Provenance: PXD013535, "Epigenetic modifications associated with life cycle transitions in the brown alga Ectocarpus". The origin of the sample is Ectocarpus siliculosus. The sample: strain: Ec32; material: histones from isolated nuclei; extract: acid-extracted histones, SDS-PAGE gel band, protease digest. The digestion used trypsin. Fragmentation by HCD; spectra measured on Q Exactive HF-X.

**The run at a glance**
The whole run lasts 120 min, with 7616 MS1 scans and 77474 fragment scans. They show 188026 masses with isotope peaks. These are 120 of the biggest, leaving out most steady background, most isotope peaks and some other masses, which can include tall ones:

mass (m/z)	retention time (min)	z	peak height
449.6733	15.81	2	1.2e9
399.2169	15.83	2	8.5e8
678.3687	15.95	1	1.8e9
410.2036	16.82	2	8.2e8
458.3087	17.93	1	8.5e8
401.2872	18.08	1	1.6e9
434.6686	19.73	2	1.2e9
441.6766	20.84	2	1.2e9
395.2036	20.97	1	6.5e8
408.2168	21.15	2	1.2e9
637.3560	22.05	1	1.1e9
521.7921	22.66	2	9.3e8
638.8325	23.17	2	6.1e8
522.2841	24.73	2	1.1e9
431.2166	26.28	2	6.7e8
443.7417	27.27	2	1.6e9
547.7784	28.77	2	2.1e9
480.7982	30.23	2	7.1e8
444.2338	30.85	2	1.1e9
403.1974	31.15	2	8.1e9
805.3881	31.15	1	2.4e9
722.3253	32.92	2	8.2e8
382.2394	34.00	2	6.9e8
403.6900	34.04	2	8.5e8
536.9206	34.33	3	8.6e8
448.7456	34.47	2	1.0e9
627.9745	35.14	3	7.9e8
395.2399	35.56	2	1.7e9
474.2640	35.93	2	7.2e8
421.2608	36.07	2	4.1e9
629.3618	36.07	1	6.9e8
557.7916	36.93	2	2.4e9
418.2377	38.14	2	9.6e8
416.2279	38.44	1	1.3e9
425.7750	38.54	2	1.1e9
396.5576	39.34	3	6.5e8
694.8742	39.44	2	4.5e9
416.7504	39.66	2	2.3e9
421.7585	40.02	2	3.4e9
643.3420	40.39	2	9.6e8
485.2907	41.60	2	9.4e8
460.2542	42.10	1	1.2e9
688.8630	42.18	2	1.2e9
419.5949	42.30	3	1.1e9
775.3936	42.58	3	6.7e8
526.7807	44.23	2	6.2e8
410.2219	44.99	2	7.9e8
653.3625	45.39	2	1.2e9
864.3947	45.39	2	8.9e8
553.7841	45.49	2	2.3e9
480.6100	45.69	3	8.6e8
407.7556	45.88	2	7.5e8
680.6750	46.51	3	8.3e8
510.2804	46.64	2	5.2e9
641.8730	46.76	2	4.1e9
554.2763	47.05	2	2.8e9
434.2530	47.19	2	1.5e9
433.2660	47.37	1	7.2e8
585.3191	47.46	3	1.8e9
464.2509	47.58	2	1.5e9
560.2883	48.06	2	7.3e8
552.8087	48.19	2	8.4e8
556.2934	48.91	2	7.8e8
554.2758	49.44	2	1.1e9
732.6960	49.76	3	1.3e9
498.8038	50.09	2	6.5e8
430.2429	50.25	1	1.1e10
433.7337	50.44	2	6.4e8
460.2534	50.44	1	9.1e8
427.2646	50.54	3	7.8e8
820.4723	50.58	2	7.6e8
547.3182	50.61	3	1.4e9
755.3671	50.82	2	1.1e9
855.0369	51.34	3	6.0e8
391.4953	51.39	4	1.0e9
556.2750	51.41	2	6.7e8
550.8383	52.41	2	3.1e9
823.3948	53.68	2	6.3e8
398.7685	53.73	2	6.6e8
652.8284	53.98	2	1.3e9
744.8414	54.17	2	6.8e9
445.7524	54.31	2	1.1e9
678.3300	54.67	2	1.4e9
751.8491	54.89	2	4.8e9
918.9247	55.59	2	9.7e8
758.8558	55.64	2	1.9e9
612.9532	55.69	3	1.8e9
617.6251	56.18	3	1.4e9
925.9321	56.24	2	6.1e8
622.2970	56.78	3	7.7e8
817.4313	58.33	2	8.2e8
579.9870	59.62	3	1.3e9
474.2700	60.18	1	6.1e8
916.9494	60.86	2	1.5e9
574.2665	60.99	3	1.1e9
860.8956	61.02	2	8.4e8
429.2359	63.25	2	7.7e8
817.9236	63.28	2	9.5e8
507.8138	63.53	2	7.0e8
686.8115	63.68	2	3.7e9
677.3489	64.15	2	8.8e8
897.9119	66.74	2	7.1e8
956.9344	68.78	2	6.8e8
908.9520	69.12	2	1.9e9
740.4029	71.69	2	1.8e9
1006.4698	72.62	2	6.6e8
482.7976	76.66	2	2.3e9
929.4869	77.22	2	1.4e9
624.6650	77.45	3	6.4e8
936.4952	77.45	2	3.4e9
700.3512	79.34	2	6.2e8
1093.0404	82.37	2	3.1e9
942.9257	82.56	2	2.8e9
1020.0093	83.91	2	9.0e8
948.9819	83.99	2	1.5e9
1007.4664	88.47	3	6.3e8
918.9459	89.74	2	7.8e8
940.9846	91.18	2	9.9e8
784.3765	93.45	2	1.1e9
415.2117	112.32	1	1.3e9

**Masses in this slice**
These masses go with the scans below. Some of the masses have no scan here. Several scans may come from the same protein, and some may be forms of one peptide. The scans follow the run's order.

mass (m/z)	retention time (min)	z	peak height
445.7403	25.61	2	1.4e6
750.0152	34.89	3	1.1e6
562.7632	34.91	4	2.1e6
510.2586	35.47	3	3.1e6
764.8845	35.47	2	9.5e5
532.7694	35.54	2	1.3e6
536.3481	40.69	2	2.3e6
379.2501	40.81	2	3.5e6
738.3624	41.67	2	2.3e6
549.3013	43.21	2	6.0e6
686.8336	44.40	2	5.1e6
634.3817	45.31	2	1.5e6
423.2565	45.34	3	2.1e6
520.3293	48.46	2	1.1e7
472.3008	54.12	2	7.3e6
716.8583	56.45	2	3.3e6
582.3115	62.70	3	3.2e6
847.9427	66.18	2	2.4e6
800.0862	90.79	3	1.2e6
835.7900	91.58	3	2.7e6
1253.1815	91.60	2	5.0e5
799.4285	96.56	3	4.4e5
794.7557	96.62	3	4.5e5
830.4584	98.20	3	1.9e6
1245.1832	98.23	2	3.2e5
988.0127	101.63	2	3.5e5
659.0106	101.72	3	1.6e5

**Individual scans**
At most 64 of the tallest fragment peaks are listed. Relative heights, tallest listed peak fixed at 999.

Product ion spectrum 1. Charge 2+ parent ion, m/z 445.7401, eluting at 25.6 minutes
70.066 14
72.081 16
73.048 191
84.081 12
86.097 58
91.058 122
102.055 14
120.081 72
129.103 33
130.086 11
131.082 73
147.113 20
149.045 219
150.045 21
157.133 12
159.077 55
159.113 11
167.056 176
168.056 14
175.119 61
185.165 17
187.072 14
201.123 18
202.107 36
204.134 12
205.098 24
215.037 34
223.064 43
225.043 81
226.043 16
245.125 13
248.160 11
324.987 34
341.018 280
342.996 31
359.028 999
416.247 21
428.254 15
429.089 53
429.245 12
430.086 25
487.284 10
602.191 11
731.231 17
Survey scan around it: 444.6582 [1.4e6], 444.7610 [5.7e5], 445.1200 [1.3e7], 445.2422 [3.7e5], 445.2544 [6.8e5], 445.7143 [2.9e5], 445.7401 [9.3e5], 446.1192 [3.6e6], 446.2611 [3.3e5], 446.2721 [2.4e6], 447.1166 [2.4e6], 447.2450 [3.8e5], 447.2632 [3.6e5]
Best match: FGAQAPATK, probability 0.90
From: ABC1 atypical kinase-like domain-containing protein (Esi_0018_0015, D7FNF4)
Peak labels: 120.08 = immonium F | 129.10 = y1-H2O | 205.10 = b2 | 416.25 = y4 | 147.11 = y1 | 70.07 = immonium P | 84.08 = immonium K-NH3 | 130.09 = y1-NH3 | 248.16 = y2 | 487.28 = y5

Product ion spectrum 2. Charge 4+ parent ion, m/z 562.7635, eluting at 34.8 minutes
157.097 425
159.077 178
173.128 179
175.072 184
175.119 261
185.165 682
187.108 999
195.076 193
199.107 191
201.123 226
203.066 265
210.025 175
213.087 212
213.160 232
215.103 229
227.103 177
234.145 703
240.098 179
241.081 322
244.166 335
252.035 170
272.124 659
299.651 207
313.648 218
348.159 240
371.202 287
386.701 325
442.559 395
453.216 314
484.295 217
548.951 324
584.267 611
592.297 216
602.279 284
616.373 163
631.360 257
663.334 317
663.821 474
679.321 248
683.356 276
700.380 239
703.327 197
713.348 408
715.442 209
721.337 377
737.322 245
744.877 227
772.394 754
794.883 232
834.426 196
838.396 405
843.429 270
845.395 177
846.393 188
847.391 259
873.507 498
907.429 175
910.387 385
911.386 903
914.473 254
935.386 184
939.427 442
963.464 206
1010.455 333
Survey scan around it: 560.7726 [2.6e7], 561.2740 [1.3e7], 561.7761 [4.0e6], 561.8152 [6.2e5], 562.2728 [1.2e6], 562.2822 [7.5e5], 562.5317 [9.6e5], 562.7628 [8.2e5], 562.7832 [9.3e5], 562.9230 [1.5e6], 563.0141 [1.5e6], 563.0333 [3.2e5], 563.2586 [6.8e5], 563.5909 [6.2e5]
Best match: GVDVSDSYVM(+15.99)QHAAPGGEKER, probability 0.99
From: ABC1 atypical kinase-like domain-containing protein (Esi_0018_0015, D7FNF4)
Peak labels: 772.39 = y7 | 272.12 = b3 | 663.82 = y12²⁺ | 939.43 = y17²⁺ | 157.10 = b2 | 713.35 = y13²⁺ | 838.40 = y15²⁺ | 386.70 = y7²⁺ | 843.43 = y8 | 175.12 = y1 | 914.47 = y9 | 794.88 = y14²⁺ | 907.43 = y17-CH4SO²⁺

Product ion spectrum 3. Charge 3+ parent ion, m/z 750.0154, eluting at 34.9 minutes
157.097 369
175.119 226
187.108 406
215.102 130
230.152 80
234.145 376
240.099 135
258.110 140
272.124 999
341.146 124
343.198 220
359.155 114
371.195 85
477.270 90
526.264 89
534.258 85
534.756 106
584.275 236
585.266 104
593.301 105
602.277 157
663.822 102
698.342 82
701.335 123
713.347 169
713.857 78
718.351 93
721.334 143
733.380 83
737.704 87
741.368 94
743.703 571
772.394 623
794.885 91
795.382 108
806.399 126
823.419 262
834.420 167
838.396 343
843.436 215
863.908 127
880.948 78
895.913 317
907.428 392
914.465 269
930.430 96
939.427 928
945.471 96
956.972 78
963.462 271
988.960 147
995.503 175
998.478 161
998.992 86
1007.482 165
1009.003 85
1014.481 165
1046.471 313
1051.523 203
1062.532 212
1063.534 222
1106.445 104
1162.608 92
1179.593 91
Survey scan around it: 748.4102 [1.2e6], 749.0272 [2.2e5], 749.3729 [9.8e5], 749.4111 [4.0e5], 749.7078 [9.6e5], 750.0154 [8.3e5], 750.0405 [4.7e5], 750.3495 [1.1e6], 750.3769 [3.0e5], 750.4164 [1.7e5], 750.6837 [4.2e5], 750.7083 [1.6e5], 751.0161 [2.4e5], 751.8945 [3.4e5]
The same neutral mass as scan 2, at another charge and at about the same time. The peaks in common include scan 2's y7, y8, y9, y12²⁺, y13²⁺, y14²⁺, y15²⁺ and y17²⁺.
Best match: GVDVSDSYVM(+15.99)QHAAPGGEKER, probability 0.99
From: ABC1 atypical kinase-like domain-containing protein (Esi_0018_0015, D7FNF4)
Peak labels: 272.12 = b3 | 939.43 = y17²⁺ | 772.39 = y7 | 187.11 = internal-VS | 907.43 = y17-CH4SO²⁺ | 157.10 = b2 | 838.40 = y15²⁺ | 895.91 = y16²⁺ | 1046.47 = y19²⁺ | 914.47 = y9 | 175.12 = y1 | 343.20 = a4 | 843.44 = y8 | 1051.52 = y10 | 713.35 = y13²⁺ | 1014.48 = y19-CH4SO²⁺ | 988.96 = y18²⁺ | 215.10 = internal-VD | 863.91 = y16-CH4SO²⁺ | 806.40 = y15-CH4SO²⁺ | 341.15 = internal-PGGE | 795.38 = y14²⁺+i | 663.82 = y12²⁺ | 930.43 = y17-H2O²⁺ | 1179.59 = y11 | 794.89 = y14²⁺ | 526.26 = y10²⁺ | 371.20 = b4

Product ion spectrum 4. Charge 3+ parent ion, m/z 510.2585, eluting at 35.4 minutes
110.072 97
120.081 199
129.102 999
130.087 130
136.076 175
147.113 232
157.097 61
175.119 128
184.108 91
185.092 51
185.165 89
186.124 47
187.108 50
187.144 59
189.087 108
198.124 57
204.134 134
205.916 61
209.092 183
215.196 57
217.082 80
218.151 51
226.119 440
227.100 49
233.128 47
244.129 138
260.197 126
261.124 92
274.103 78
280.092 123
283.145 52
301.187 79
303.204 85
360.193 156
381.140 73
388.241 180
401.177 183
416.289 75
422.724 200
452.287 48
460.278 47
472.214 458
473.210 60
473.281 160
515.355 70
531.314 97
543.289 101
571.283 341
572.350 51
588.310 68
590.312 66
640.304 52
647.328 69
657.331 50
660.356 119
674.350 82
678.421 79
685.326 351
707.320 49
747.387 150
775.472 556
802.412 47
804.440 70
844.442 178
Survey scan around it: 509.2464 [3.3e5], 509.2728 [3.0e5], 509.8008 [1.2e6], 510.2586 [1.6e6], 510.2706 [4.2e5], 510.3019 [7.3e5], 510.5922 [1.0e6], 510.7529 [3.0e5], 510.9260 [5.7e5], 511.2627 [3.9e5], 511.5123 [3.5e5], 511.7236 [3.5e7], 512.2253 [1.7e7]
Best match: REDAVNPSEAAELK, probability 0.99
From: ABC1 atypical kinase-like domain-containing protein (Esi_0018_0015, D7FNF4)
Peak labels: 129.10 = y1-H2O | 472.21 = b4 | 685.33 = b6 | 571.28 = b5 | 147.11 = y1 | 422.72 = y8²⁺ | 401.18 = b3 | 844.44 = y8 | 747.39 = y7 | 130.09 = y1-NH3 | 260.20 = y2 | 660.36 = y6 | 543.29 = a5 | 531.31 = y5 | 657.33 = a6 | 460.28 = y4
Probable second peptide in the scan: DKPYVLVGK, 2+, precursor 509.80. Ions: 204.13 = y2 | 244.13 = b2 | 303.20 = y3 | 416.29 = y4 | 515.36 = y5 | 678.42 = y6 | 775.47 = y7

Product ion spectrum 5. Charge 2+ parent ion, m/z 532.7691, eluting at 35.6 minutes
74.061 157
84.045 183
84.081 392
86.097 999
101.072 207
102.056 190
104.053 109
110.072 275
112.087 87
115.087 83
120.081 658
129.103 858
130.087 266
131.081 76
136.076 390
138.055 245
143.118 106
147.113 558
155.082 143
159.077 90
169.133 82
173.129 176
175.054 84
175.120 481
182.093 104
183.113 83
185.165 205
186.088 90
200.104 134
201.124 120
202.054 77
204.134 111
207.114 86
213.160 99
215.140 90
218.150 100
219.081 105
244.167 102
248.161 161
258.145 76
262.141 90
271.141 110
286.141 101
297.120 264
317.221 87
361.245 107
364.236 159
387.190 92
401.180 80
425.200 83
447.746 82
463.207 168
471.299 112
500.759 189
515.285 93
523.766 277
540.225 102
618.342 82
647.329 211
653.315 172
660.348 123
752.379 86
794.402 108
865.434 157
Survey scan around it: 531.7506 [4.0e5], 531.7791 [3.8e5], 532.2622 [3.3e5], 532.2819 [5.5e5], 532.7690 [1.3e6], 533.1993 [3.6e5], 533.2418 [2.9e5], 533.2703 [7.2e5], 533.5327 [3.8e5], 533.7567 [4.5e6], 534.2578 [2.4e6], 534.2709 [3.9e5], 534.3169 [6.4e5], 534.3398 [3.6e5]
Best match: QAAFIAGGC(+71.04)R, probability 0.60
From: ABC1 atypical kinase-like domain-containing protein (Esi_0018_0015, D7FNF4), if the peptide is right
Peak labels: 86.10 = immonium L/I | 120.08 = immonium F | 175.12 = y1 | 523.77 = parent-H2O²⁺ | 647.33 = y6 | 101.07 = a1 | 84.05 = immonium Q-NH3 | 463.21 = y4 | 865.43 = y8 | 200.10 = b2 | 271.14 = b3 | 794.40 = y7 | 182.09 = b2-H2O | 186.09 = internal-AGG | 112.09 = immonium R-NH3 | 401.18 = b4-NH3

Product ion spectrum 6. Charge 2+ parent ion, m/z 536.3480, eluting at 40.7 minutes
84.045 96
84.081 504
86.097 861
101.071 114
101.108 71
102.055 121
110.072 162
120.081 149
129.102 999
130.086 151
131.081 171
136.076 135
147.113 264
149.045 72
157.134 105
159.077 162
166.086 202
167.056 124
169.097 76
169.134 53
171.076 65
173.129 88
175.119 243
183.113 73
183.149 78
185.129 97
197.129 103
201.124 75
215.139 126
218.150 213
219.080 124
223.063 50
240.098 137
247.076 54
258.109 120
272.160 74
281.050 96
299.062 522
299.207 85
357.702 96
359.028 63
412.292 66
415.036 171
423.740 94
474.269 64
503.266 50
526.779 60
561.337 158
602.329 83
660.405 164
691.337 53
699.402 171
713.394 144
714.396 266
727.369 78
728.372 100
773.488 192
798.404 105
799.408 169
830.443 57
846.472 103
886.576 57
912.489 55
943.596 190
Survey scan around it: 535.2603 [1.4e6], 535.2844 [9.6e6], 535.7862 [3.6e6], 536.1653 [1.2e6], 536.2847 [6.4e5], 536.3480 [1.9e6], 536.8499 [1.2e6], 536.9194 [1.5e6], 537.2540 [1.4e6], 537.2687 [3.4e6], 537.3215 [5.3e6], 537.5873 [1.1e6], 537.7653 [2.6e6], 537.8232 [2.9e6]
Best match: KGILVTTALR, probability 0.99
From: ABC1 atypical kinase-like domain-containing protein (Esi_0018_0015, D7FNF4)
Peak labels: 86.10 = immonium L/I | 84.08 = immonium K-NH3 | 175.12 = y1 | 773.49 = y7 | 943.60 = y9 | 660.41 = y6 | 561.34 = y5 | 299.21 = b3 | 169.10 = b2-NH3 | 101.11 = a1 | 412.29 = b4 | 886.58 = y8

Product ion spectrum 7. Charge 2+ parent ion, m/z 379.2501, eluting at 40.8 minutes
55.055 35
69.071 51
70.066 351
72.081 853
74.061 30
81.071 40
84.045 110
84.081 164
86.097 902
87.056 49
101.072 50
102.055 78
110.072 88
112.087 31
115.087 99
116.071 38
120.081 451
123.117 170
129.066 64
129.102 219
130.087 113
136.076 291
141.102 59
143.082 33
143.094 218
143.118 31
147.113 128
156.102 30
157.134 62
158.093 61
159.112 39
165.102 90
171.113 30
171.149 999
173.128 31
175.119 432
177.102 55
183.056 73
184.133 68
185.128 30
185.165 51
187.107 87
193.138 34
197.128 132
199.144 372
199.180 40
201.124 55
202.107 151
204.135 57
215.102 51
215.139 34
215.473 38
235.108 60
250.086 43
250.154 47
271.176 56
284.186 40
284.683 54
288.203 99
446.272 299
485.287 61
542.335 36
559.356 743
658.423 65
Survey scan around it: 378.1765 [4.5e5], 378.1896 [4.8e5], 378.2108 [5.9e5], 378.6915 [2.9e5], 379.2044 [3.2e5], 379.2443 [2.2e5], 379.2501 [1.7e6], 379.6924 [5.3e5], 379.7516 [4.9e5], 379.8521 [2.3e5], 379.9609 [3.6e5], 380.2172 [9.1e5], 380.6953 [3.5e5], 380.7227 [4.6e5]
Best match: VVLGTLR, probability 0.95
From: ABC1 atypical kinase-like domain-containing protein (Esi_0018_0015, D7FNF4)
Peak labels: 171.15 = a2 | 86.10 = immonium L/I | 72.08 = immonium V | 559.36 = y5 | 175.12 = y1 | 199.14 = b2 | 446.27 = y4 | 197.13 = internal-TL-H2O | 288.20 = y2 | 658.42 = y6 | 158.09 = y1-NH3 | 271.18 = y2-NH3 | 542.34 = y5-NH3 | 215.14 = internal-TL | 112.09 = immonium R-NH3 | 143.12 = internal-LG-CO | 171.11 = internal-LG | 74.06 = immonium T

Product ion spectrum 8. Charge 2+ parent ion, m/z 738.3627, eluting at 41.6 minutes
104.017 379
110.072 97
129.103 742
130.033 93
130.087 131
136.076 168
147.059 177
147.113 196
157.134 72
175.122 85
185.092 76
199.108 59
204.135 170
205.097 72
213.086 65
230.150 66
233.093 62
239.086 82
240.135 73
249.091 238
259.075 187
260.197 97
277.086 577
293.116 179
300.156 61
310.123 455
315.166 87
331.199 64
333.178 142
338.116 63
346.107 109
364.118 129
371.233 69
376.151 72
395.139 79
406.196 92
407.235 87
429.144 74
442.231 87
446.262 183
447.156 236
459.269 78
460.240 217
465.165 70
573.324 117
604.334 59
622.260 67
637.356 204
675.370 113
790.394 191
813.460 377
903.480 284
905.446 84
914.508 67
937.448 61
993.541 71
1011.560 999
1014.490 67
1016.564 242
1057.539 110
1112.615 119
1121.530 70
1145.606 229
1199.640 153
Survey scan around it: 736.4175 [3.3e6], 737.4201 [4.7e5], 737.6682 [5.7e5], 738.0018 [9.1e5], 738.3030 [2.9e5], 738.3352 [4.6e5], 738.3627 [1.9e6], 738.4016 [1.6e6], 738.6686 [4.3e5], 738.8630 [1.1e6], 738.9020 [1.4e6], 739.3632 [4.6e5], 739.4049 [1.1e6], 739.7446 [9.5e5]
Best match: M(+15.99)ESTPTPSAVAAAAR, probability 0.99
From: ABC1 atypical kinase-like domain-containing protein (Esi_0018_0015, D7FNF4)
Peak labels: 1011.56 = y11 | 277.09 = b2 | 813.46 = y9 | 249.09 = a2 | 447.16 = b4-H2O | 259.08 = b2-H2O | 1199.64 = y13 | 364.12 = b3 | 1112.62 = y12 | 346.11 = b3-H2O | 407.24 = y9²⁺ | 459.27 = y5 | 993.54 = y11-H2O | 465.17 = b4 | 914.51 = y10 | 213.09 = b2-CH4SO | 300.16 = internal-TPT
Probable second peptide in the scan: TTKEIIDASQELK, 2+, precursor 738.40. Ions: 147.11 = y1 | 260.20 = y2 | 331.20 = b3 | 460.24 = b4 | 573.32 = b5 | 604.33 = y5 | 675.37 = y6 | 790.39 = y7 | 903.48 = y8 | 1016.56 = y9 | 1145.61 = y10

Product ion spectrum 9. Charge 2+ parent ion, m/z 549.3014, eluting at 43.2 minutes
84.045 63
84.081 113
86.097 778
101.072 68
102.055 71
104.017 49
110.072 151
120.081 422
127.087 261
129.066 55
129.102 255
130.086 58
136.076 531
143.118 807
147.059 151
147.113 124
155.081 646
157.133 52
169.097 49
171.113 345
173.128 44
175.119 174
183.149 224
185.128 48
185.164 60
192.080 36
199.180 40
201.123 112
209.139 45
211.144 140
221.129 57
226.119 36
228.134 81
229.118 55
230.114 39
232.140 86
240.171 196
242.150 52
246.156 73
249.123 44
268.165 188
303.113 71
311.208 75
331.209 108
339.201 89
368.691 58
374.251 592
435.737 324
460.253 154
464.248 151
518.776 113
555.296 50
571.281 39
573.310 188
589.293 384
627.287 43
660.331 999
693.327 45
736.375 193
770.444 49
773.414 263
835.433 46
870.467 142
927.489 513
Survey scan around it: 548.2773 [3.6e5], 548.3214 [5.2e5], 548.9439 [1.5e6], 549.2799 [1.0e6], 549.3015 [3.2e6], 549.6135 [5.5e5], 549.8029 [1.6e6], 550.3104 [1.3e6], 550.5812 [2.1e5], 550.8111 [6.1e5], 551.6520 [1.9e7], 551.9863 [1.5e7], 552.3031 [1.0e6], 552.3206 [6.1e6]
Best match: AVGPIAEEVGR, probability 0.99
From: ABC1 atypical kinase-like domain-containing protein (Esi_0018_0015, D7FNF4)
Peak labels: 660.33 = y6 | 143.12 = a2 | 86.10 = immonium L/I | 155.08 = internal-GP | 927.49 = y9 | 589.29 = y5 | 171.11 = b2 | 435.74 = y8²⁺ | 773.41 = y7 | 127.09 = internal-GP-CO | 183.15 = internal-PI-CO | 268.17 = internal-GPI | 175.12 = y1 | 460.25 = y4 | 464.25 = y9²⁺ | 870.47 = y8 | 211.14 = internal-PI | 201.12 = internal-EV-CO | 331.21 = y3 | 339.20 = internal-GPIA | 232.14 = y2 | 228.13 = b3 | 102.06 = immonium E | 84.05 = immonium E-H2O | 229.12 = internal-EV | 157.13 = internal-IA-CO | 185.13 = internal-IA | 571.28 = y5-H2O

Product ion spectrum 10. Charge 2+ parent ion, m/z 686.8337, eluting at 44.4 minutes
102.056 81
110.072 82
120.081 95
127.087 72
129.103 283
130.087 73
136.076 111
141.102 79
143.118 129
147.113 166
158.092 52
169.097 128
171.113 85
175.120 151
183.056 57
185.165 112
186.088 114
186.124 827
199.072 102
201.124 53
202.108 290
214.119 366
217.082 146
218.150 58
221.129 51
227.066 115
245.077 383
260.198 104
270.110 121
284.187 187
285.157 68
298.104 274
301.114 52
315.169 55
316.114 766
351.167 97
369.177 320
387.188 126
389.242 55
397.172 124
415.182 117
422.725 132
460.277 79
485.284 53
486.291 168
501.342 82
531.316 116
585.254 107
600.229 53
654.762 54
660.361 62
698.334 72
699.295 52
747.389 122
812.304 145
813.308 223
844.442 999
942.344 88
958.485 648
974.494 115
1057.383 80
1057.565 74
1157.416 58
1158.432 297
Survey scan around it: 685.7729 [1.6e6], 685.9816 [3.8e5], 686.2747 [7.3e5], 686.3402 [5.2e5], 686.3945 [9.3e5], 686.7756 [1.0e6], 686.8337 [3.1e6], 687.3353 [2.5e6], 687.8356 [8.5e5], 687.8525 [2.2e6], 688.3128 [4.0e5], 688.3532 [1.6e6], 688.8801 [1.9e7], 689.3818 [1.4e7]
Against scan 4, this peptide measures about 156.10 Da lighter. Recurring here: scan 4's y1, y2, y4, y5, y6, y7, y8 and y8²⁺. Moved by the same mass: scan 4's b3 to 245.08 (b2 here), b4 to 316.11 (b3 here), b5 to 415.18 (b4 here).
Best match: EDAVNPSEAAELK, probability 0.99
From: ABC1 atypical kinase-like domain-containing protein (Esi_0018_0015, D7FNF4)
Peak labels: 844.44 = y8 | 186.12 = internal-VN-CO | 316.11 = b3 | 958.49 = y9 | 245.08 = b2 | 214.12 = internal-VN | 129.10 = y1-H2O | 298.10 = b3-H2O | 147.11 = y1 | 217.08 = a2 | 422.73 = y8²⁺ | 143.12 = internal-AV-CO | 387.19 = a4 | 397.17 = b4-H2O | 747.39 = y7 | 415.18 = b4 | 531.32 = y5 | 227.07 = b2-H2O | 585.25 = internal-PSEAAE | 260.20 = y2 | 171.11 = internal-AV | 102.06 = a1 | 460.28 = y4 | 130.09 = y1-NH3 | 285.16 = internal-AVN | 660.36 = y6 | 389.24 = y3

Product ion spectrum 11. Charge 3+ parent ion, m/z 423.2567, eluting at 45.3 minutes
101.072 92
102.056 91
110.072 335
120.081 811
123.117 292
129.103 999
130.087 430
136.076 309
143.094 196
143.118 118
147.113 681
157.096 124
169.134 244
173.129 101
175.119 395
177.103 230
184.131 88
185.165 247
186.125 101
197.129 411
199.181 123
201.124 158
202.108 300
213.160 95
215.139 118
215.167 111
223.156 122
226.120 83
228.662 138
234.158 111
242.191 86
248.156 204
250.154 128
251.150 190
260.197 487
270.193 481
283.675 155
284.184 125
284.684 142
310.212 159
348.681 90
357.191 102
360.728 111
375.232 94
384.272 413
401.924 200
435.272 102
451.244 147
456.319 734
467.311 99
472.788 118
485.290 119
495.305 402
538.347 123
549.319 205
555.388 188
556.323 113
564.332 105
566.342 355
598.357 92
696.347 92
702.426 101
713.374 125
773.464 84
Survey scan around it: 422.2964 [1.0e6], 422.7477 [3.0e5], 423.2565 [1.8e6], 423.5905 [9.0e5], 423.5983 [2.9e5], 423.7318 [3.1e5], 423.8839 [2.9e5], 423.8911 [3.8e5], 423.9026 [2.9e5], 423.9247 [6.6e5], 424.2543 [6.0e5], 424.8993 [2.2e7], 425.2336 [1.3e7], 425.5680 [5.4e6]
Best match: RLPQAM(+15.99)VPVLK, probability 0.99
From: ABC1 atypical kinase-like domain-containing protein (Esi_0018_0015, D7FNF4)
Peak labels: 129.10 = y1-H2O | 456.32 = y4 | 147.11 = y1 | 260.20 = y2 | 270.19 = b2 | 130.09 = y1-NH3 | 495.31 = b4 | 175.12 = b3-H2O²⁺ | 566.34 = b5 | 549.32 = b5-NH3 | 248.16 = b4²⁺ | 401.92 = parent-CH4SO³⁺ | 555.39 = y5 | 310.21 = internal-PVL | 283.68 = b5²⁺ | 228.66 = y4²⁺ | 713.37 = b6 | 538.35 = a5 | 357.19 = b6²⁺ | 702.43 = y6 | 467.31 = a4 | 101.07 = immonium Q | 696.35 = b6-NH3 | 348.68 = b6-NH3²⁺ | 773.46 = y7

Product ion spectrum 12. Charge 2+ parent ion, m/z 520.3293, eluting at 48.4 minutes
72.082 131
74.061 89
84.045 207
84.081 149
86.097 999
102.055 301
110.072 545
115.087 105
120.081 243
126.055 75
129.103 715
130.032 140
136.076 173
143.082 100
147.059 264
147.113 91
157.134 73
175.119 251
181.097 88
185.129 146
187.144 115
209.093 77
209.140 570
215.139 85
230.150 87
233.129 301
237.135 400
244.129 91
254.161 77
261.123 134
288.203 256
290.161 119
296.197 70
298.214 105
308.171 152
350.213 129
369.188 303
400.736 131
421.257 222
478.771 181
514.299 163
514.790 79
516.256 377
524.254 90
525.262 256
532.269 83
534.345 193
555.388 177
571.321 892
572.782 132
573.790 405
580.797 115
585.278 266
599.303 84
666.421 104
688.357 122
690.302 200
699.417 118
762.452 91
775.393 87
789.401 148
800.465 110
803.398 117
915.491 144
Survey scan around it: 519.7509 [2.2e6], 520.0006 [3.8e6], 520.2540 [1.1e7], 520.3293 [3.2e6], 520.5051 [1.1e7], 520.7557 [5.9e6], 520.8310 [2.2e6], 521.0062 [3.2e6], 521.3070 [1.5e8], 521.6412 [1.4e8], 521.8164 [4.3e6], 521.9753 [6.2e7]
Best match: AATLQPVVIK, probability 0.90
From: ABC1 atypical kinase-like domain-containing protein (Esi_0018_0015, D7FNF4)
Peak labels: 86.10 = immonium L/I | 129.10 = y1-H2O | 84.05 = immonium Q-NH3 | 555.39 = y5 | 84.08 = immonium K-NH3 | 72.08 = immonium V | 115.09 = a2 | 666.42 = y6-NH3 | 143.08 = b2 | 762.45 = b8-H2O | 147.11 = y1 | 244.13 = b3 | 74.06 = immonium T
Probable second peptide in the scan: HVAILLDTKGPEIR, 3+, precursor 521.31. Ions: 175.12 = y1 | 237.14 = b2 | 288.20 = y2 | 308.17 = b3 | 421.26 = b4 | 514.30 = y4 | 571.32 = y5 | 699.42 = y6 | 800.47 = y7 | 915.49 = y8

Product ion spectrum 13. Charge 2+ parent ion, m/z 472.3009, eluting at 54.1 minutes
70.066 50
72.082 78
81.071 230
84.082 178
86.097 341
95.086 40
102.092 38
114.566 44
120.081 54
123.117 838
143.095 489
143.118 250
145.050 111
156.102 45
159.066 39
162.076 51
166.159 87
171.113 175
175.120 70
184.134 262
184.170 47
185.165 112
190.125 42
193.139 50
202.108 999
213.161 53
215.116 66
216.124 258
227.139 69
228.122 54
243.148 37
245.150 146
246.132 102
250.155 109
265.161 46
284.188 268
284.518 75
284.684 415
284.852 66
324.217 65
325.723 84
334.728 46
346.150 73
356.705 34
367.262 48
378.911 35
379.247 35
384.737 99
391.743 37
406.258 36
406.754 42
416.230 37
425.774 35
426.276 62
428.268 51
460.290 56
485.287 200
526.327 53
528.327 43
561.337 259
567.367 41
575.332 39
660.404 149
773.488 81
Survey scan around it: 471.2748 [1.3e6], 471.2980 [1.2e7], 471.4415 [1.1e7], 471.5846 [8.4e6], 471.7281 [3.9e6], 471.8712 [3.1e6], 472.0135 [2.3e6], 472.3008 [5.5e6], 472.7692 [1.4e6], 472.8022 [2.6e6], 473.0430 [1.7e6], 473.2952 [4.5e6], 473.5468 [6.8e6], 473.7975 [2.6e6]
Relative to scan 6, the neutral mass is about 128.09 Da lighter. The peaks in common include scan 6's y1, y5, y6 and y7. Moved by the same mass: scan 6's b3 to 171.11 (b2 here).
Best match: GILVTTALR, probability 0.99
From: ABC1 atypical kinase-like domain-containing protein (Esi_0018_0015, D7FNF4)
Peak labels: 86.10 = immonium L/I | 561.34 = y5 | 143.12 = a2 | 171.11 = b2 | 660.40 = y6 | 773.49 = y7 | 72.08 = immonium V | 175.12 = y1 | 460.29 = y4

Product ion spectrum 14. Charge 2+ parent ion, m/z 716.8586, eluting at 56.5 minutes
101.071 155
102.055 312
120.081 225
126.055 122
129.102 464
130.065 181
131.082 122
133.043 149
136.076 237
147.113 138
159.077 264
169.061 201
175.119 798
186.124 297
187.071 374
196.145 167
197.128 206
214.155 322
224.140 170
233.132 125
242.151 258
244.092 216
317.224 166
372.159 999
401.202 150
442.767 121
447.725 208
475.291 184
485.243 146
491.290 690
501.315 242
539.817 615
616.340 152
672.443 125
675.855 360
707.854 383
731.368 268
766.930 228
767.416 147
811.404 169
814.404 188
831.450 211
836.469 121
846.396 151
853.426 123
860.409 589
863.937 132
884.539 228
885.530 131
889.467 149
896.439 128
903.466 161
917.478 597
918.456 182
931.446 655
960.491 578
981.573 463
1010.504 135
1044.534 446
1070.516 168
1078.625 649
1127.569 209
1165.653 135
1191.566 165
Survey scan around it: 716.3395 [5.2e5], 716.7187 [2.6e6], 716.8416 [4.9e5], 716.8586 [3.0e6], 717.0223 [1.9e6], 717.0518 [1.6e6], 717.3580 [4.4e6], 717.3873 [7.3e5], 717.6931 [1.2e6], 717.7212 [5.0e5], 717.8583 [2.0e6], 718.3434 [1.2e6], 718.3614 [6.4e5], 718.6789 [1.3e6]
Best match: QLM(+15.99)LAEDDLAAAR, probability 0.99
From: ABC1 atypical kinase-like domain-containing protein (Esi_0018_0015, D7FNF4)
Peak labels: 372.16 = b3-NH3 | 175.12 = y1 | 931.45 = y9 | 860.41 = y8 | 1044.53 = y10 | 707.85 = parent-H2O²⁺ | 214.16 = a2 | 102.06 = immonium E | 731.37 = y7 | 242.15 = b2 | 501.32 = y5 | 1127.57 = y11-CH4SO | 224.14 = b2-H2O | 1191.57 = y11 | 101.07 = a1 | 616.34 = y6 | 485.24 = b4-NH3
Probable second peptide in the scan: SAGKPAGGGGATASPPPDLLASIR, 3+, precursor 716.72. Ions: 159.08 = b2 | 672.44 = y6 | 811.40 = b11 | 981.57 = y9 | 1070.52 = b14 | 1078.63 = y10 | 1165.65 = y11

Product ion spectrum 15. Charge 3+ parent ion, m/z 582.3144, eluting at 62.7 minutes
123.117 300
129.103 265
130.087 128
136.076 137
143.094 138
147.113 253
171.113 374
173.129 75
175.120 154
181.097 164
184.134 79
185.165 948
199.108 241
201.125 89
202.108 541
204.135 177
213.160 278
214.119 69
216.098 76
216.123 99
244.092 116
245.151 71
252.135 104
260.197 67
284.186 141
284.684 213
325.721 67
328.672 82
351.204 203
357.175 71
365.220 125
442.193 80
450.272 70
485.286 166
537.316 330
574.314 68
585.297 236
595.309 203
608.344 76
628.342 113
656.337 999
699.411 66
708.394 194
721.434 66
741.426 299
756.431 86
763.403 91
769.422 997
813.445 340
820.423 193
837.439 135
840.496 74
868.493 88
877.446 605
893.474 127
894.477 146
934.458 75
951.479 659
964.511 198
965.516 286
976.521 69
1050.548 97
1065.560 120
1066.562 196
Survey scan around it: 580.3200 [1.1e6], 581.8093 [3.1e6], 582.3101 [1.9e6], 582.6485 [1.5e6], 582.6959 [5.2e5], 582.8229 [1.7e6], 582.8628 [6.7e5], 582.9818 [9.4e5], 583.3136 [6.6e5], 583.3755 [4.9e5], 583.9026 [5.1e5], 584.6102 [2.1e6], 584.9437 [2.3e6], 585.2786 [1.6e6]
Best match: RDEALALVGGGGM(+15.99)ELLK, probability 0.99
From: ABC1 atypical kinase-like domain-containing protein (Esi_0018_0015, D7FNF4)
Peak labels: 656.34 = b6 | 769.42 = b7 | 877.45 = y9 | 813.45 = y9-CH4SO | 741.43 = a7 | 965.52 = b10-NH3 | 129.10 = y1-H2O | 147.11 = y1 | 585.30 = b5 | 820.42 = y8 | 130.09 = y1-NH3 | 628.34 = a6 | 763.40 = y7 | 868.49 = b8 | 756.43 = y8-CH4SO | 328.67 = b6²⁺ | 840.50 = a8 | 214.12 = internal-VGG | 976.52 = y10 | 260.20 = y2

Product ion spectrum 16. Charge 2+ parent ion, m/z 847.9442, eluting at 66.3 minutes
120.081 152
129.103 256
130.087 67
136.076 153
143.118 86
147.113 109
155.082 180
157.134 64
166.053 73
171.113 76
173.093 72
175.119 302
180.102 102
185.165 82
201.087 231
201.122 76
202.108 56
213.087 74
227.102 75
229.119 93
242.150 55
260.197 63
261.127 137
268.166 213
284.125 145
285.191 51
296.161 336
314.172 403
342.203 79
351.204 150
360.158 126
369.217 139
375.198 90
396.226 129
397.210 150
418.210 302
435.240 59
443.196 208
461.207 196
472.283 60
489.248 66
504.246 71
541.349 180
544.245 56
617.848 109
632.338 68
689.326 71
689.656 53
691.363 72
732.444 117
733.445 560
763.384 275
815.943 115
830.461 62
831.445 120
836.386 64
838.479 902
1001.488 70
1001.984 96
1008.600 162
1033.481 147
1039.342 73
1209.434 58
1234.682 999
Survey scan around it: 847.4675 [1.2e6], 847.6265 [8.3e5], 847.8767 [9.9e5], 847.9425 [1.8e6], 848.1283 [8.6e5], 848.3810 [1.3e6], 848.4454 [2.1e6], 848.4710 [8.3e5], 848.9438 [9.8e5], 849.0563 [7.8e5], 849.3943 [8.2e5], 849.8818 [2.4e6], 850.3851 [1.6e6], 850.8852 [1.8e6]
Best match: EALM(+15.99)PEGIPAEGPLVR, probability 0.90
From: ABC1 atypical kinase-like domain-containing protein (Esi_0018_0015, D7FNF4)
Peak labels: 1234.68 = y12 | 838.48 = y8 | 314.17 = b3 | 296.16 = b3-H2O | 175.12 = y1 | 201.09 = b2 | 268.17 = internal-GIP | 443.20 = b4-H2O | 461.21 = b4 | 155.08 = internal-GP | 541.35 = y5 | 397.21 = b4-CH4SO | 284.13 = internal-PEG | 261.13 = internal-LM(+15.99) | 815.94 = parent-CH4SO²⁺ | 617.85 = y12²⁺ | 143.12 = internal-GI-CO | 171.11 = internal-GI | 227.10 = internal-PE | 691.36 = y13²⁺ | 173.09 = a2

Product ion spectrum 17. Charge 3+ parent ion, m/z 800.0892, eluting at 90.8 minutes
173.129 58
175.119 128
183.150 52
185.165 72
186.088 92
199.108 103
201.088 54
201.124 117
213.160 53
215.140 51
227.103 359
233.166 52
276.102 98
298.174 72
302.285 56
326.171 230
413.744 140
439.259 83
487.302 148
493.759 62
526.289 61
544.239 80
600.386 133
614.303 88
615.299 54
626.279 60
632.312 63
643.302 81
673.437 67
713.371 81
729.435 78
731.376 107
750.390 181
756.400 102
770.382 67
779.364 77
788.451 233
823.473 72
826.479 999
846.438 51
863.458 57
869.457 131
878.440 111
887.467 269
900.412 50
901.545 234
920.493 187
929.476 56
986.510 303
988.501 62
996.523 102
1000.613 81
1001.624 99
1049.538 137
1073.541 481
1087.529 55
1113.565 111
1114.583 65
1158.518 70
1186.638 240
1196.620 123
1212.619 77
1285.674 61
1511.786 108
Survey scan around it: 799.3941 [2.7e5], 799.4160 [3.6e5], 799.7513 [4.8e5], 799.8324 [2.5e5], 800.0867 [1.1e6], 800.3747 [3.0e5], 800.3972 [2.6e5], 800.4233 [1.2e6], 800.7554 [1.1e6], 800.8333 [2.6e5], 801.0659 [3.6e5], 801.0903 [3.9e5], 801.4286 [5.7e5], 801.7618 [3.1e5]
Best match: AGM(+15.99)LGSVVGVPEVLSC(+57.02)PELGALAR, probability 0.99
From: ABC1 atypical kinase-like domain-containing protein (Esi_0018_0015, D7FNF4)
Peak labels: 826.48 = y8 | 1073.54 = y10 | 227.10 = internal-PE | 986.51 = y9 | 887.47 = b10 | 1186.64 = y11 | 326.17 = internal-VPE | 487.30 = y5 | 413.74 = y8²⁺ | 600.39 = y6 | 869.46 = b10-H2O | 175.12 = y1 | 201.12 = internal-LS | 1113.57 = b12 | 1511.79 = y14 | 731.38 = b8 | 199.11 = internal-PE-CO | 756.40 = y14²⁺ | 996.52 = y20-H2O²⁺ | 276.10 = b3 | 614.30 = b7-H2O | 439.26 = internal-PEVL | 713.37 = b8-H2O | 729.44 = y7 | 1212.62 = b13 | 823.47 = b10-CH4SO | 185.17 = internal-VL-CO | 770.38 = b9-H2O | 632.31 = b7 | 493.76 = y9²⁺ | 526.29 = internal-PEVLS | 173.13 = internal-LS-CO | 213.16 = internal-VL

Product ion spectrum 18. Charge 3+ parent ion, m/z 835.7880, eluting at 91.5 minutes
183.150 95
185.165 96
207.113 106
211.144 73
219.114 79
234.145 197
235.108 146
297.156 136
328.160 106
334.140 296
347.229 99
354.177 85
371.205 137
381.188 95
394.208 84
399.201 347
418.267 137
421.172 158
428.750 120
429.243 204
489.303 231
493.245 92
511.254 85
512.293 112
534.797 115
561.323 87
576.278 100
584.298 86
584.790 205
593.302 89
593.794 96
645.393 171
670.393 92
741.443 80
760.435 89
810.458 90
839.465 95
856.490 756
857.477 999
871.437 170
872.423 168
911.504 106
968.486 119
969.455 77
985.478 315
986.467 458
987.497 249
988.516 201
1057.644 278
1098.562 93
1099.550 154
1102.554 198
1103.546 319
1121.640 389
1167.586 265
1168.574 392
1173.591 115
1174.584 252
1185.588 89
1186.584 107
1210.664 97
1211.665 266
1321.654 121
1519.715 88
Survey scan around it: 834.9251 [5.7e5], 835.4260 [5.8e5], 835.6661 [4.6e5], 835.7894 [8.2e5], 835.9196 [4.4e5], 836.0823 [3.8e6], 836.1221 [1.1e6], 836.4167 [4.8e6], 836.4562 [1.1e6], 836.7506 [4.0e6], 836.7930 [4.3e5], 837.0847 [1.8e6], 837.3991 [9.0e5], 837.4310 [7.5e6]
Best match: AAGAGAPPPPPLAASSAPLTYVM(+15.99)LLR, probability 0.60
From: ABC1 atypical kinase-like domain-containing protein (Esi_0018_0015, D7FNF4), if the peptide is right
Peak labels: 1121.64 = y9 | 399.20 = b6 | 1057.64 = y9-CH4SO | 371.21 = a6 | 911.50 = y7 | 328.16 = b5 | 381.19 = b6-H2O | 810.46 = y6 | 593.30 = b8 | 561.32 = y9²⁺

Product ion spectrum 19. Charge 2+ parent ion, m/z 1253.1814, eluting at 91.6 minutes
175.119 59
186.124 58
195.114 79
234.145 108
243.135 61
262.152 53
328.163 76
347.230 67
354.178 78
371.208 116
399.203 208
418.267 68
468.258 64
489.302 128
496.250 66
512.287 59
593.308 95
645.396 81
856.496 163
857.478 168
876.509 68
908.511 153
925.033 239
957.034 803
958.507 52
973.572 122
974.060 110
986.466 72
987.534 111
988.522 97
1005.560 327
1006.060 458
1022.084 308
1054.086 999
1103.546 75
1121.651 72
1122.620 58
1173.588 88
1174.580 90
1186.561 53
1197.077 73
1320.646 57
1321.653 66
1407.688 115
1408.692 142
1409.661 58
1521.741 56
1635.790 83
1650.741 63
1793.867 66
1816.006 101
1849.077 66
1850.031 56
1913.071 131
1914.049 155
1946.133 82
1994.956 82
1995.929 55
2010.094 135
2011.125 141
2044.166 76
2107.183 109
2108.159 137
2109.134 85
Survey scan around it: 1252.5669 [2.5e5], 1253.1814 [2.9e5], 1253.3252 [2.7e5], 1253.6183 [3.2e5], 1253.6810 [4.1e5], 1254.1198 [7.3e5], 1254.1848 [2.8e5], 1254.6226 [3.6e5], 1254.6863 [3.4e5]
Best match: AAGAGAPPPPPLAASSAPLTYVM(+15.99)LLR, probability 0.90
From: ABC1 atypical kinase-like domain-containing protein (Esi_0018_0015, D7FNF4)
Peak labels: 1054.09 = y20²⁺ | 957.03 = y18²⁺ | 1006.06 = y19²⁺+i | 1005.56 = y19²⁺ | 1022.08 = y20-CH4SO²⁺ | 925.03 = y18-CH4SO²⁺ | 399.20 = b6 | 908.51 = y17²⁺ | 2010.09 = y19 | 1913.07 = y18 | 371.21 = a6 | 2107.18 = y20 | 1816.01 = y17 | 593.31 = b8 | 328.16 = b5 | 1121.65 = y9 | 876.51 = y17-CH4SO²⁺ | 496.25 = b7 | 468.26 = a7 | 175.12 = y1

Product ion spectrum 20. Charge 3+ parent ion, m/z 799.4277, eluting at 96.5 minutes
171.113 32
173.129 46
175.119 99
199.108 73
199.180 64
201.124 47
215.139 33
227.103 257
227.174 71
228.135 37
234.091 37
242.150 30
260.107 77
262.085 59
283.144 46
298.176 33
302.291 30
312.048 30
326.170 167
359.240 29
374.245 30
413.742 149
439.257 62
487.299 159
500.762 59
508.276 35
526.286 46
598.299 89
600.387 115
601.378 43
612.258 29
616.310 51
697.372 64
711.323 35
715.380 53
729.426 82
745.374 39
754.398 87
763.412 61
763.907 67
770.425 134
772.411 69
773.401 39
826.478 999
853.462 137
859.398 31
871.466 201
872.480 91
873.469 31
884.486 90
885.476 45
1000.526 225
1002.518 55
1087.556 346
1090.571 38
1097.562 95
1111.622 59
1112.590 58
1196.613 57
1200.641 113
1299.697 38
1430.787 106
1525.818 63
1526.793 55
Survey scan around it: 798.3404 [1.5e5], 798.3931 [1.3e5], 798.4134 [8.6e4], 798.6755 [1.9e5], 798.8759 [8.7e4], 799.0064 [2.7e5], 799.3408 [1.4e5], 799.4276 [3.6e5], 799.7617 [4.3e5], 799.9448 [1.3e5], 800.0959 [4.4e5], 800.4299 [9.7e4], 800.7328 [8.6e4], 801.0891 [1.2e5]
Relative to scan 17, the neutral mass is about 1.98 Da lighter. Recurring here: that scan's y1, y5, y6, y7, y8 and y8²⁺.
Best match: AGMLGSVVGVPEVLSC(+71.04)PELGALAR, probability 0.90
From: ABC1 atypical kinase-like domain-containing protein (Esi_0018_0015, D7FNF4)
Peak labels: 826.48 = y8 | 1087.56 = y10 | 227.10 = internal-PE | 1000.53 = y9 | 871.47 = b10 | 326.17 = internal-VPE | 487.30 = y5 | 413.74 = y8²⁺ | 853.46 = b10-H2O | 600.39 = y6 | 1200.64 = y11 | 175.12 = y1 | 1097.56 = b12 | 598.30 = b7-H2O | 754.40 = b9-H2O | 729.43 = y7 | 260.11 = b3 | 199.11 = internal-PE-CO | 772.41 = b9 | 763.91 = y14²⁺+i | 697.37 = b8-H2O | 1525.82 = y14 | 439.26 = internal-PEVL | 763.41 = y14²⁺ | 262.09 = internal-SC(+71.04) | 500.76 = y9²⁺ | 1196.61 = b13 | 715.38 = b8 | 616.31 = b7 | 201.12 = internal-LS | 526.29 = internal-PEVLS | 173.13 = internal-LS-CO | 1299.70 = y12 | 234.09 = internal-SC(+71.04)-CO | 171.11 = internal-LG | 242.15 = internal-LGA | 359.24 = y3

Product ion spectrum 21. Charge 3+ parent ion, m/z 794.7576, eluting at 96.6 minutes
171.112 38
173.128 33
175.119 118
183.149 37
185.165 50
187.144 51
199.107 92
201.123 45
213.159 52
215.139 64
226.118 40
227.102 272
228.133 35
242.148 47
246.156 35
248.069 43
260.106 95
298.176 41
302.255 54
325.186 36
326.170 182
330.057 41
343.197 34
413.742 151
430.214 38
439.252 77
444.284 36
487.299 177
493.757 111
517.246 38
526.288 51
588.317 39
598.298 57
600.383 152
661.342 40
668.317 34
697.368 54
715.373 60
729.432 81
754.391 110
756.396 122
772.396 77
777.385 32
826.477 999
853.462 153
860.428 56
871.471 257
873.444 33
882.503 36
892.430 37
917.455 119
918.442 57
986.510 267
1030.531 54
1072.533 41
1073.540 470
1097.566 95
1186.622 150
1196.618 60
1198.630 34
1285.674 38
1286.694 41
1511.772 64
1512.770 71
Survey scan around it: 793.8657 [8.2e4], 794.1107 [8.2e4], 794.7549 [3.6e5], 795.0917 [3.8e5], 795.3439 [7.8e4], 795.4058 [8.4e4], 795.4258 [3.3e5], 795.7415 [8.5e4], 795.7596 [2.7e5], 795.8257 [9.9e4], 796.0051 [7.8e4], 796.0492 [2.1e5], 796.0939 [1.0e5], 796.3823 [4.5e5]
Against scan 20, the neutral mass is about 14.01 Da lighter. The peaks in common include scan 20's b10, b12, y1, y5, y6, y7, y8 and y8²⁺. Shifted by that mass, divided by the ion's charge: scan 20's y9 to 986.51, y9²⁺ to 493.76, y10 to 1073.54, y11 to 1186.62, y14²⁺ to 756.40.
Best match: AGMLGSVVGVPEVLSC(+57.02)PELGALAR, probability 0.99
From: ABC1 atypical kinase-like domain-containing protein (Esi_0018_0015, D7FNF4)
Peak labels: 826.48 = y8 | 1073.54 = y10 | 227.10 = internal-PE | 986.51 = y9 | 871.47 = b10 | 326.17 = internal-VPE | 487.30 = y5 | 853.46 = b10-H2O | 600.38 = y6 | 413.74 = y8²⁺ | 1186.62 = y11 | 756.40 = y14²⁺ | 175.12 = y1 | 493.76 = y9²⁺ | 754.39 = b9-H2O | 1097.57 = b12 | 260.11 = b3 | 199.11 = internal-PE-CO | 729.43 = y7 | 439.25 = internal-PEVL | 772.40 = b9 | 1512.77 = y14+i | 1511.77 = y14 | 715.37 = b8 | 598.30 = b7-H2O | 697.37 = b8-H2O | 213.16 = internal-VL | 526.29 = internal-PEVLS | 185.17 = internal-VL-CO | 242.15 = internal-LGA | 201.12 = internal-LS | 248.07 = internal-SC(+57.02) | 171.11 = internal-LG | 517.25 = b6 | 430.21 = b5 | 246.16 = y2 | 343.20 = internal-GSVV | 173.13 = internal-LS-CO

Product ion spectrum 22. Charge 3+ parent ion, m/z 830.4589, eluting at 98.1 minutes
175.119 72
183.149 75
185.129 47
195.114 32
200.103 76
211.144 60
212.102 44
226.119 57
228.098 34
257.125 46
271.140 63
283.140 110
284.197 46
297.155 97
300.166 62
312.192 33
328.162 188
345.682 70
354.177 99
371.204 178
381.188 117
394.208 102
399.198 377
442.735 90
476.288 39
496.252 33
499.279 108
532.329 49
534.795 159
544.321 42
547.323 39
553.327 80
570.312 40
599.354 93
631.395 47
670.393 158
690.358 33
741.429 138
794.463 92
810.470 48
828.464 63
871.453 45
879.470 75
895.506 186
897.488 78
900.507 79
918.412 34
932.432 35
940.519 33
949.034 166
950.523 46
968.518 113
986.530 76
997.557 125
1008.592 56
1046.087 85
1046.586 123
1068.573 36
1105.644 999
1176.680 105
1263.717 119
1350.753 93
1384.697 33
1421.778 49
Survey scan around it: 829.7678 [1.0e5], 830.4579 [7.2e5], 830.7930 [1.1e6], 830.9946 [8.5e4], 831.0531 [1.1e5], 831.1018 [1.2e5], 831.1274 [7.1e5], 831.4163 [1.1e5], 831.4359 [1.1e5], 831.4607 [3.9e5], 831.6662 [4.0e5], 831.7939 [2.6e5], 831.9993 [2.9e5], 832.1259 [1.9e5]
Against scan 19, the neutral mass is about 15.99 Da lighter. Shared peaks include that scan's b5, b6, b7 and y1. Moved by the same mass, divided by the ion's charge: scan 19's y9 to 1105.64, y17²⁺ to 900.51, y18²⁺ to 949.03, y20²⁺ to 1046.09.
Best match: AAGAGAPPPPPLAASSAPLTYVMLLR, probability 0.99
From: ABC1 atypical kinase-like domain-containing protein (Esi_0018_0015, D7FNF4)
Peak labels: 1105.64 = y9 | 399.20 = b6 | 328.16 = b5 | 895.51 = y7 | 371.20 = a6 | 949.03 = y18²⁺ | 1046.59 = y20²⁺+i | 1263.72 = y11 | 381.19 = b6-H2O | 1176.68 = y10 | 297.16 = internal-AGAP | 599.35 = internal-PPPPPL | 1350.75 = y12 | 794.46 = y6 | 1046.09 = y20²⁺ | 553.33 = y9²⁺ | 900.51 = y17²⁺ | 200.10 = b3 | 183.15 = internal-PL-CO | 175.12 = y1 | 271.14 = b4 | 300.17 = a5 | 211.14 = internal-PL | 226.12 = internal-GAP | 1008.59 = y8 | 1421.78 = y13 | 532.33 = y4 | 185.13 = internal-LA | 631.40 = y5 | 257.13 = internal-AGAG | 544.32 = y9-H2O²⁺ | 547.32 = internal-PPPLAA | 476.29 = internal-PPPLA | 496.25 = b7 | 312.19 = internal-PLT | 690.36 = b9 | 940.52 = y18-NH3²⁺ | 195.11 = internal-PP

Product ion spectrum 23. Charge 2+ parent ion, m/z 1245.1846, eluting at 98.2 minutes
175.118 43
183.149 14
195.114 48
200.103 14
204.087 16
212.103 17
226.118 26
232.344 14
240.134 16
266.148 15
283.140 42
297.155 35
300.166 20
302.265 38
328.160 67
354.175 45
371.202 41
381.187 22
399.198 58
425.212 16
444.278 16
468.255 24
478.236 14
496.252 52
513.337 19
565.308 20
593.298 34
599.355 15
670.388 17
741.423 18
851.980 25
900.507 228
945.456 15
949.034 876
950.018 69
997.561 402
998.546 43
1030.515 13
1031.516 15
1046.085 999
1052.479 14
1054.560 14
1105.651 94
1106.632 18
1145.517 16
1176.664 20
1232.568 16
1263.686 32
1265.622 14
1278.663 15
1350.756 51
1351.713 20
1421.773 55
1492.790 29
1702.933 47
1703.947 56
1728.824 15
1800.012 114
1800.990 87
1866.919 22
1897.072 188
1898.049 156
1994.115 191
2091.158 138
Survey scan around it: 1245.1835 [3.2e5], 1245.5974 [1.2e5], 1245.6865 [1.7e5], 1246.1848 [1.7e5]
The same neutral mass as scan 22, at another charge and at about the same time. Recurring here: that scan's y1, y9, y10, y12, y13, y17²⁺, y18²⁺ and y20²⁺.
Best match: AAGAGAPPPPPLAASSAPLTYVMLLR, probability 0.99
From: ABC1 atypical kinase-like domain-containing protein (Esi_0018_0015, D7FNF4)
Peak labels: 1046.09 = y20²⁺ | 949.03 = y18²⁺ | 997.56 = b12 | 900.51 = y17²⁺ | 1994.12 = y19 | 1897.07 = y18 | 2091.16 = y20 | 1800.01 = y17 | 1105.65 = y9 | 328.16 = b5 | 399.20 = b6 | 1703.95 = y16+i | 1421.77 = y13 | 496.25 = b7 | 1350.76 = y12 | 195.11 = internal-PP | 1702.93 = y16 | 175.12 = y1 | 371.20 = a6 | 297.16 = internal-AGAP | 593.30 = b8 | 226.12 = internal-GAP | 851.98 = y16²⁺ | 468.26 = a7 | 381.19 = b6-H2O | 565.31 = a8 | 1176.66 = y10 | 300.17 = a5 | 599.36 = internal-PPPPPL | 266.15 = internal-APP | 478.24 = b7-H2O | 200.10 = b3

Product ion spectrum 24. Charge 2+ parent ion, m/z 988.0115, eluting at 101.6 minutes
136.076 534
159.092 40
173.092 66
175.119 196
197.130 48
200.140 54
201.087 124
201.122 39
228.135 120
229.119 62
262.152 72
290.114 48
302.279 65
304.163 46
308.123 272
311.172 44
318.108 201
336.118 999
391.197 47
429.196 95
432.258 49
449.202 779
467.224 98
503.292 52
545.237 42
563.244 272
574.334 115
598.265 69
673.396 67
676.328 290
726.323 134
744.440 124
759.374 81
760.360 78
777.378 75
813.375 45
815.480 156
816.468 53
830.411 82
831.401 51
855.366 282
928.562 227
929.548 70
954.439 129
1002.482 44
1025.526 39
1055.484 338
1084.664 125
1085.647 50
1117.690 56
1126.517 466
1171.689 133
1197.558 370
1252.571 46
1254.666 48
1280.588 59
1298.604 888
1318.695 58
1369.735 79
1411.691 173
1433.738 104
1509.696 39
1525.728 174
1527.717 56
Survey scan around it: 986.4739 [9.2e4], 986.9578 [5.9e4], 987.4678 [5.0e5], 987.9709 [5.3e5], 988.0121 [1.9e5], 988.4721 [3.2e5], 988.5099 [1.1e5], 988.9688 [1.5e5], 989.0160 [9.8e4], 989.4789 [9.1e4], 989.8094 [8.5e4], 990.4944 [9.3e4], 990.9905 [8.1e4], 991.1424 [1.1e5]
Best match: AEIDLDM(+15.99)SGVLAAVAAAVSR, probability 0.99
From: ABC1 atypical kinase-like domain-containing protein (Esi_0018_0015, D7FNF4)
Peak labels: 928.56 = y10 | 175.12 = y1 | 1525.73 = b16-H2O | 815.48 = y9 | 1171.69 = y13 | 1084.66 = y12 | 744.44 = y8 | 201.09 = b2 | 574.33 = y6 | 1433.74 = y15 | 429.20 = b4 | 262.15 = y2 | 673.40 = y7 | 173.09 = a2 | 1318.70 = y14 | 503.29 = y5 | 432.26 = y4

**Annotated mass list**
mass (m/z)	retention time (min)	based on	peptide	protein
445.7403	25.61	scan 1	FGAQAPATK	ABC1 atypical kinase-like domain-containing protein (D7FNF4)
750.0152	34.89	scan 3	GVDVSDSYVM(+15.99)QHAAPGGEKER	ABC1 atypical kinase-like domain-containing protein (D7FNF4)
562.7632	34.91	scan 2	GVDVSDSYVM(+15.99)QHAAPGGEKER	ABC1 atypical kinase-like domain-containing protein (D7FNF4)
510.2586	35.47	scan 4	REDAVNPSEAAELK	ABC1 atypical kinase-like domain-containing protein (D7FNF4)
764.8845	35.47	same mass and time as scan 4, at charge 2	REDAVNPSEAAELK	ABC1 atypical kinase-like domain-containing protein (D7FNF4)
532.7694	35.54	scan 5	QAAFIAGGC(+71.04)R (uncertain)	ABC1 atypical kinase-like domain-containing protein (D7FNF4), if the peptide is right
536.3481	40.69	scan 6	KGILVTTALR	ABC1 atypical kinase-like domain-containing protein (D7FNF4)
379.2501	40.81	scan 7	VVLGTLR	ABC1 atypical kinase-like domain-containing protein (D7FNF4)
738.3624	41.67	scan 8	M(+15.99)ESTPTPSAVAAAAR	ABC1 atypical kinase-like domain-containing protein (D7FNF4)
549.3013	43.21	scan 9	AVGPIAEEVGR	ABC1 atypical kinase-like domain-containing protein (D7FNF4)
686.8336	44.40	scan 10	EDAVNPSEAAELK	ABC1 atypical kinase-like domain-containing protein (D7FNF4)
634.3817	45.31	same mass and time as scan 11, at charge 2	RLPQAM(+15.99)VPVLK	ABC1 atypical kinase-like domain-containing protein (D7FNF4)
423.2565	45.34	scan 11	RLPQAM(+15.99)VPVLK	ABC1 atypical kinase-like domain-containing protein (D7FNF4)
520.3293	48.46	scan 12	AATLQPVVIK	ABC1 atypical kinase-like domain-containing protein (D7FNF4)
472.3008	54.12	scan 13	GILVTTALR	ABC1 atypical kinase-like domain-containing protein (D7FNF4)
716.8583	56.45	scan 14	QLM(+15.99)LAEDDLAAAR	ABC1 atypical kinase-like domain-containing protein (D7FNF4)
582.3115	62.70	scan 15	RDEALALVGGGGM(+15.99)ELLK	ABC1 atypical kinase-like domain-containing protein (D7FNF4)
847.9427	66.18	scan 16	EALM(+15.99)PEGIPAEGPLVR	ABC1 atypical kinase-like domain-containing protein (D7FNF4)
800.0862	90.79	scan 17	AGM(+15.99)LGSVVGVPEVLSC(+57.02)PELGALAR	ABC1 atypical kinase-like domain-containing protein (D7FNF4)
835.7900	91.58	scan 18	AAGAGAPPPPPLAASSAPLTYVM(+15.99)LLR (uncertain)	ABC1 atypical kinase-like domain-containing protein (D7FNF4), if the peptide is right
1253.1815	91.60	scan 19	AAGAGAPPPPPLAASSAPLTYVM(+15.99)LLR	ABC1 atypical kinase-like domain-containing protein (D7FNF4)
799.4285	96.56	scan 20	AGMLGSVVGVPEVLSC(+71.04)PELGALAR	ABC1 atypical kinase-like domain-containing protein (D7FNF4)
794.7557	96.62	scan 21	AGMLGSVVGVPEVLSC(+57.02)PELGALAR	ABC1 atypical kinase-like domain-containing protein (D7FNF4)
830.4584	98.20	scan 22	AAGAGAPPPPPLAASSAPLTYVMLLR	ABC1 atypical kinase-like domain-containing protein (D7FNF4)
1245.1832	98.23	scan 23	AAGAGAPPPPPLAASSAPLTYVMLLR	ABC1 atypical kinase-like domain-containing protein (D7FNF4)
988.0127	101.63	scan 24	AEIDLDM(+15.99)SGVLAAVAAAVSR	ABC1 atypical kinase-like domain-containing protein (D7FNF4)
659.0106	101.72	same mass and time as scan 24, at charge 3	AEIDLDM(+15.99)SGVLAAVAAAVSR	ABC1 atypical kinase-like domain-containing protein (D7FNF4)

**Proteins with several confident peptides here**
- Scans 1, 2, 3, 4, 6, 7, 8, 9, 10, 11, 12, 13, 14, 15, 16, 17, 19, 20, 21, 22, 23 and 24: 17 peptides of ABC1 atypical kinase-like domain-containing protein (Esi_0018_0015, D7FNF4). These scans cover residues 29-37, 65-75, 274-280, 359-374, 448-462, 464-473, 479-491, 501-520, 541-595, 664-677, 784-809, 816-832 and 838-848 of its 933 residues. Scans 5 and 18 may belong here too.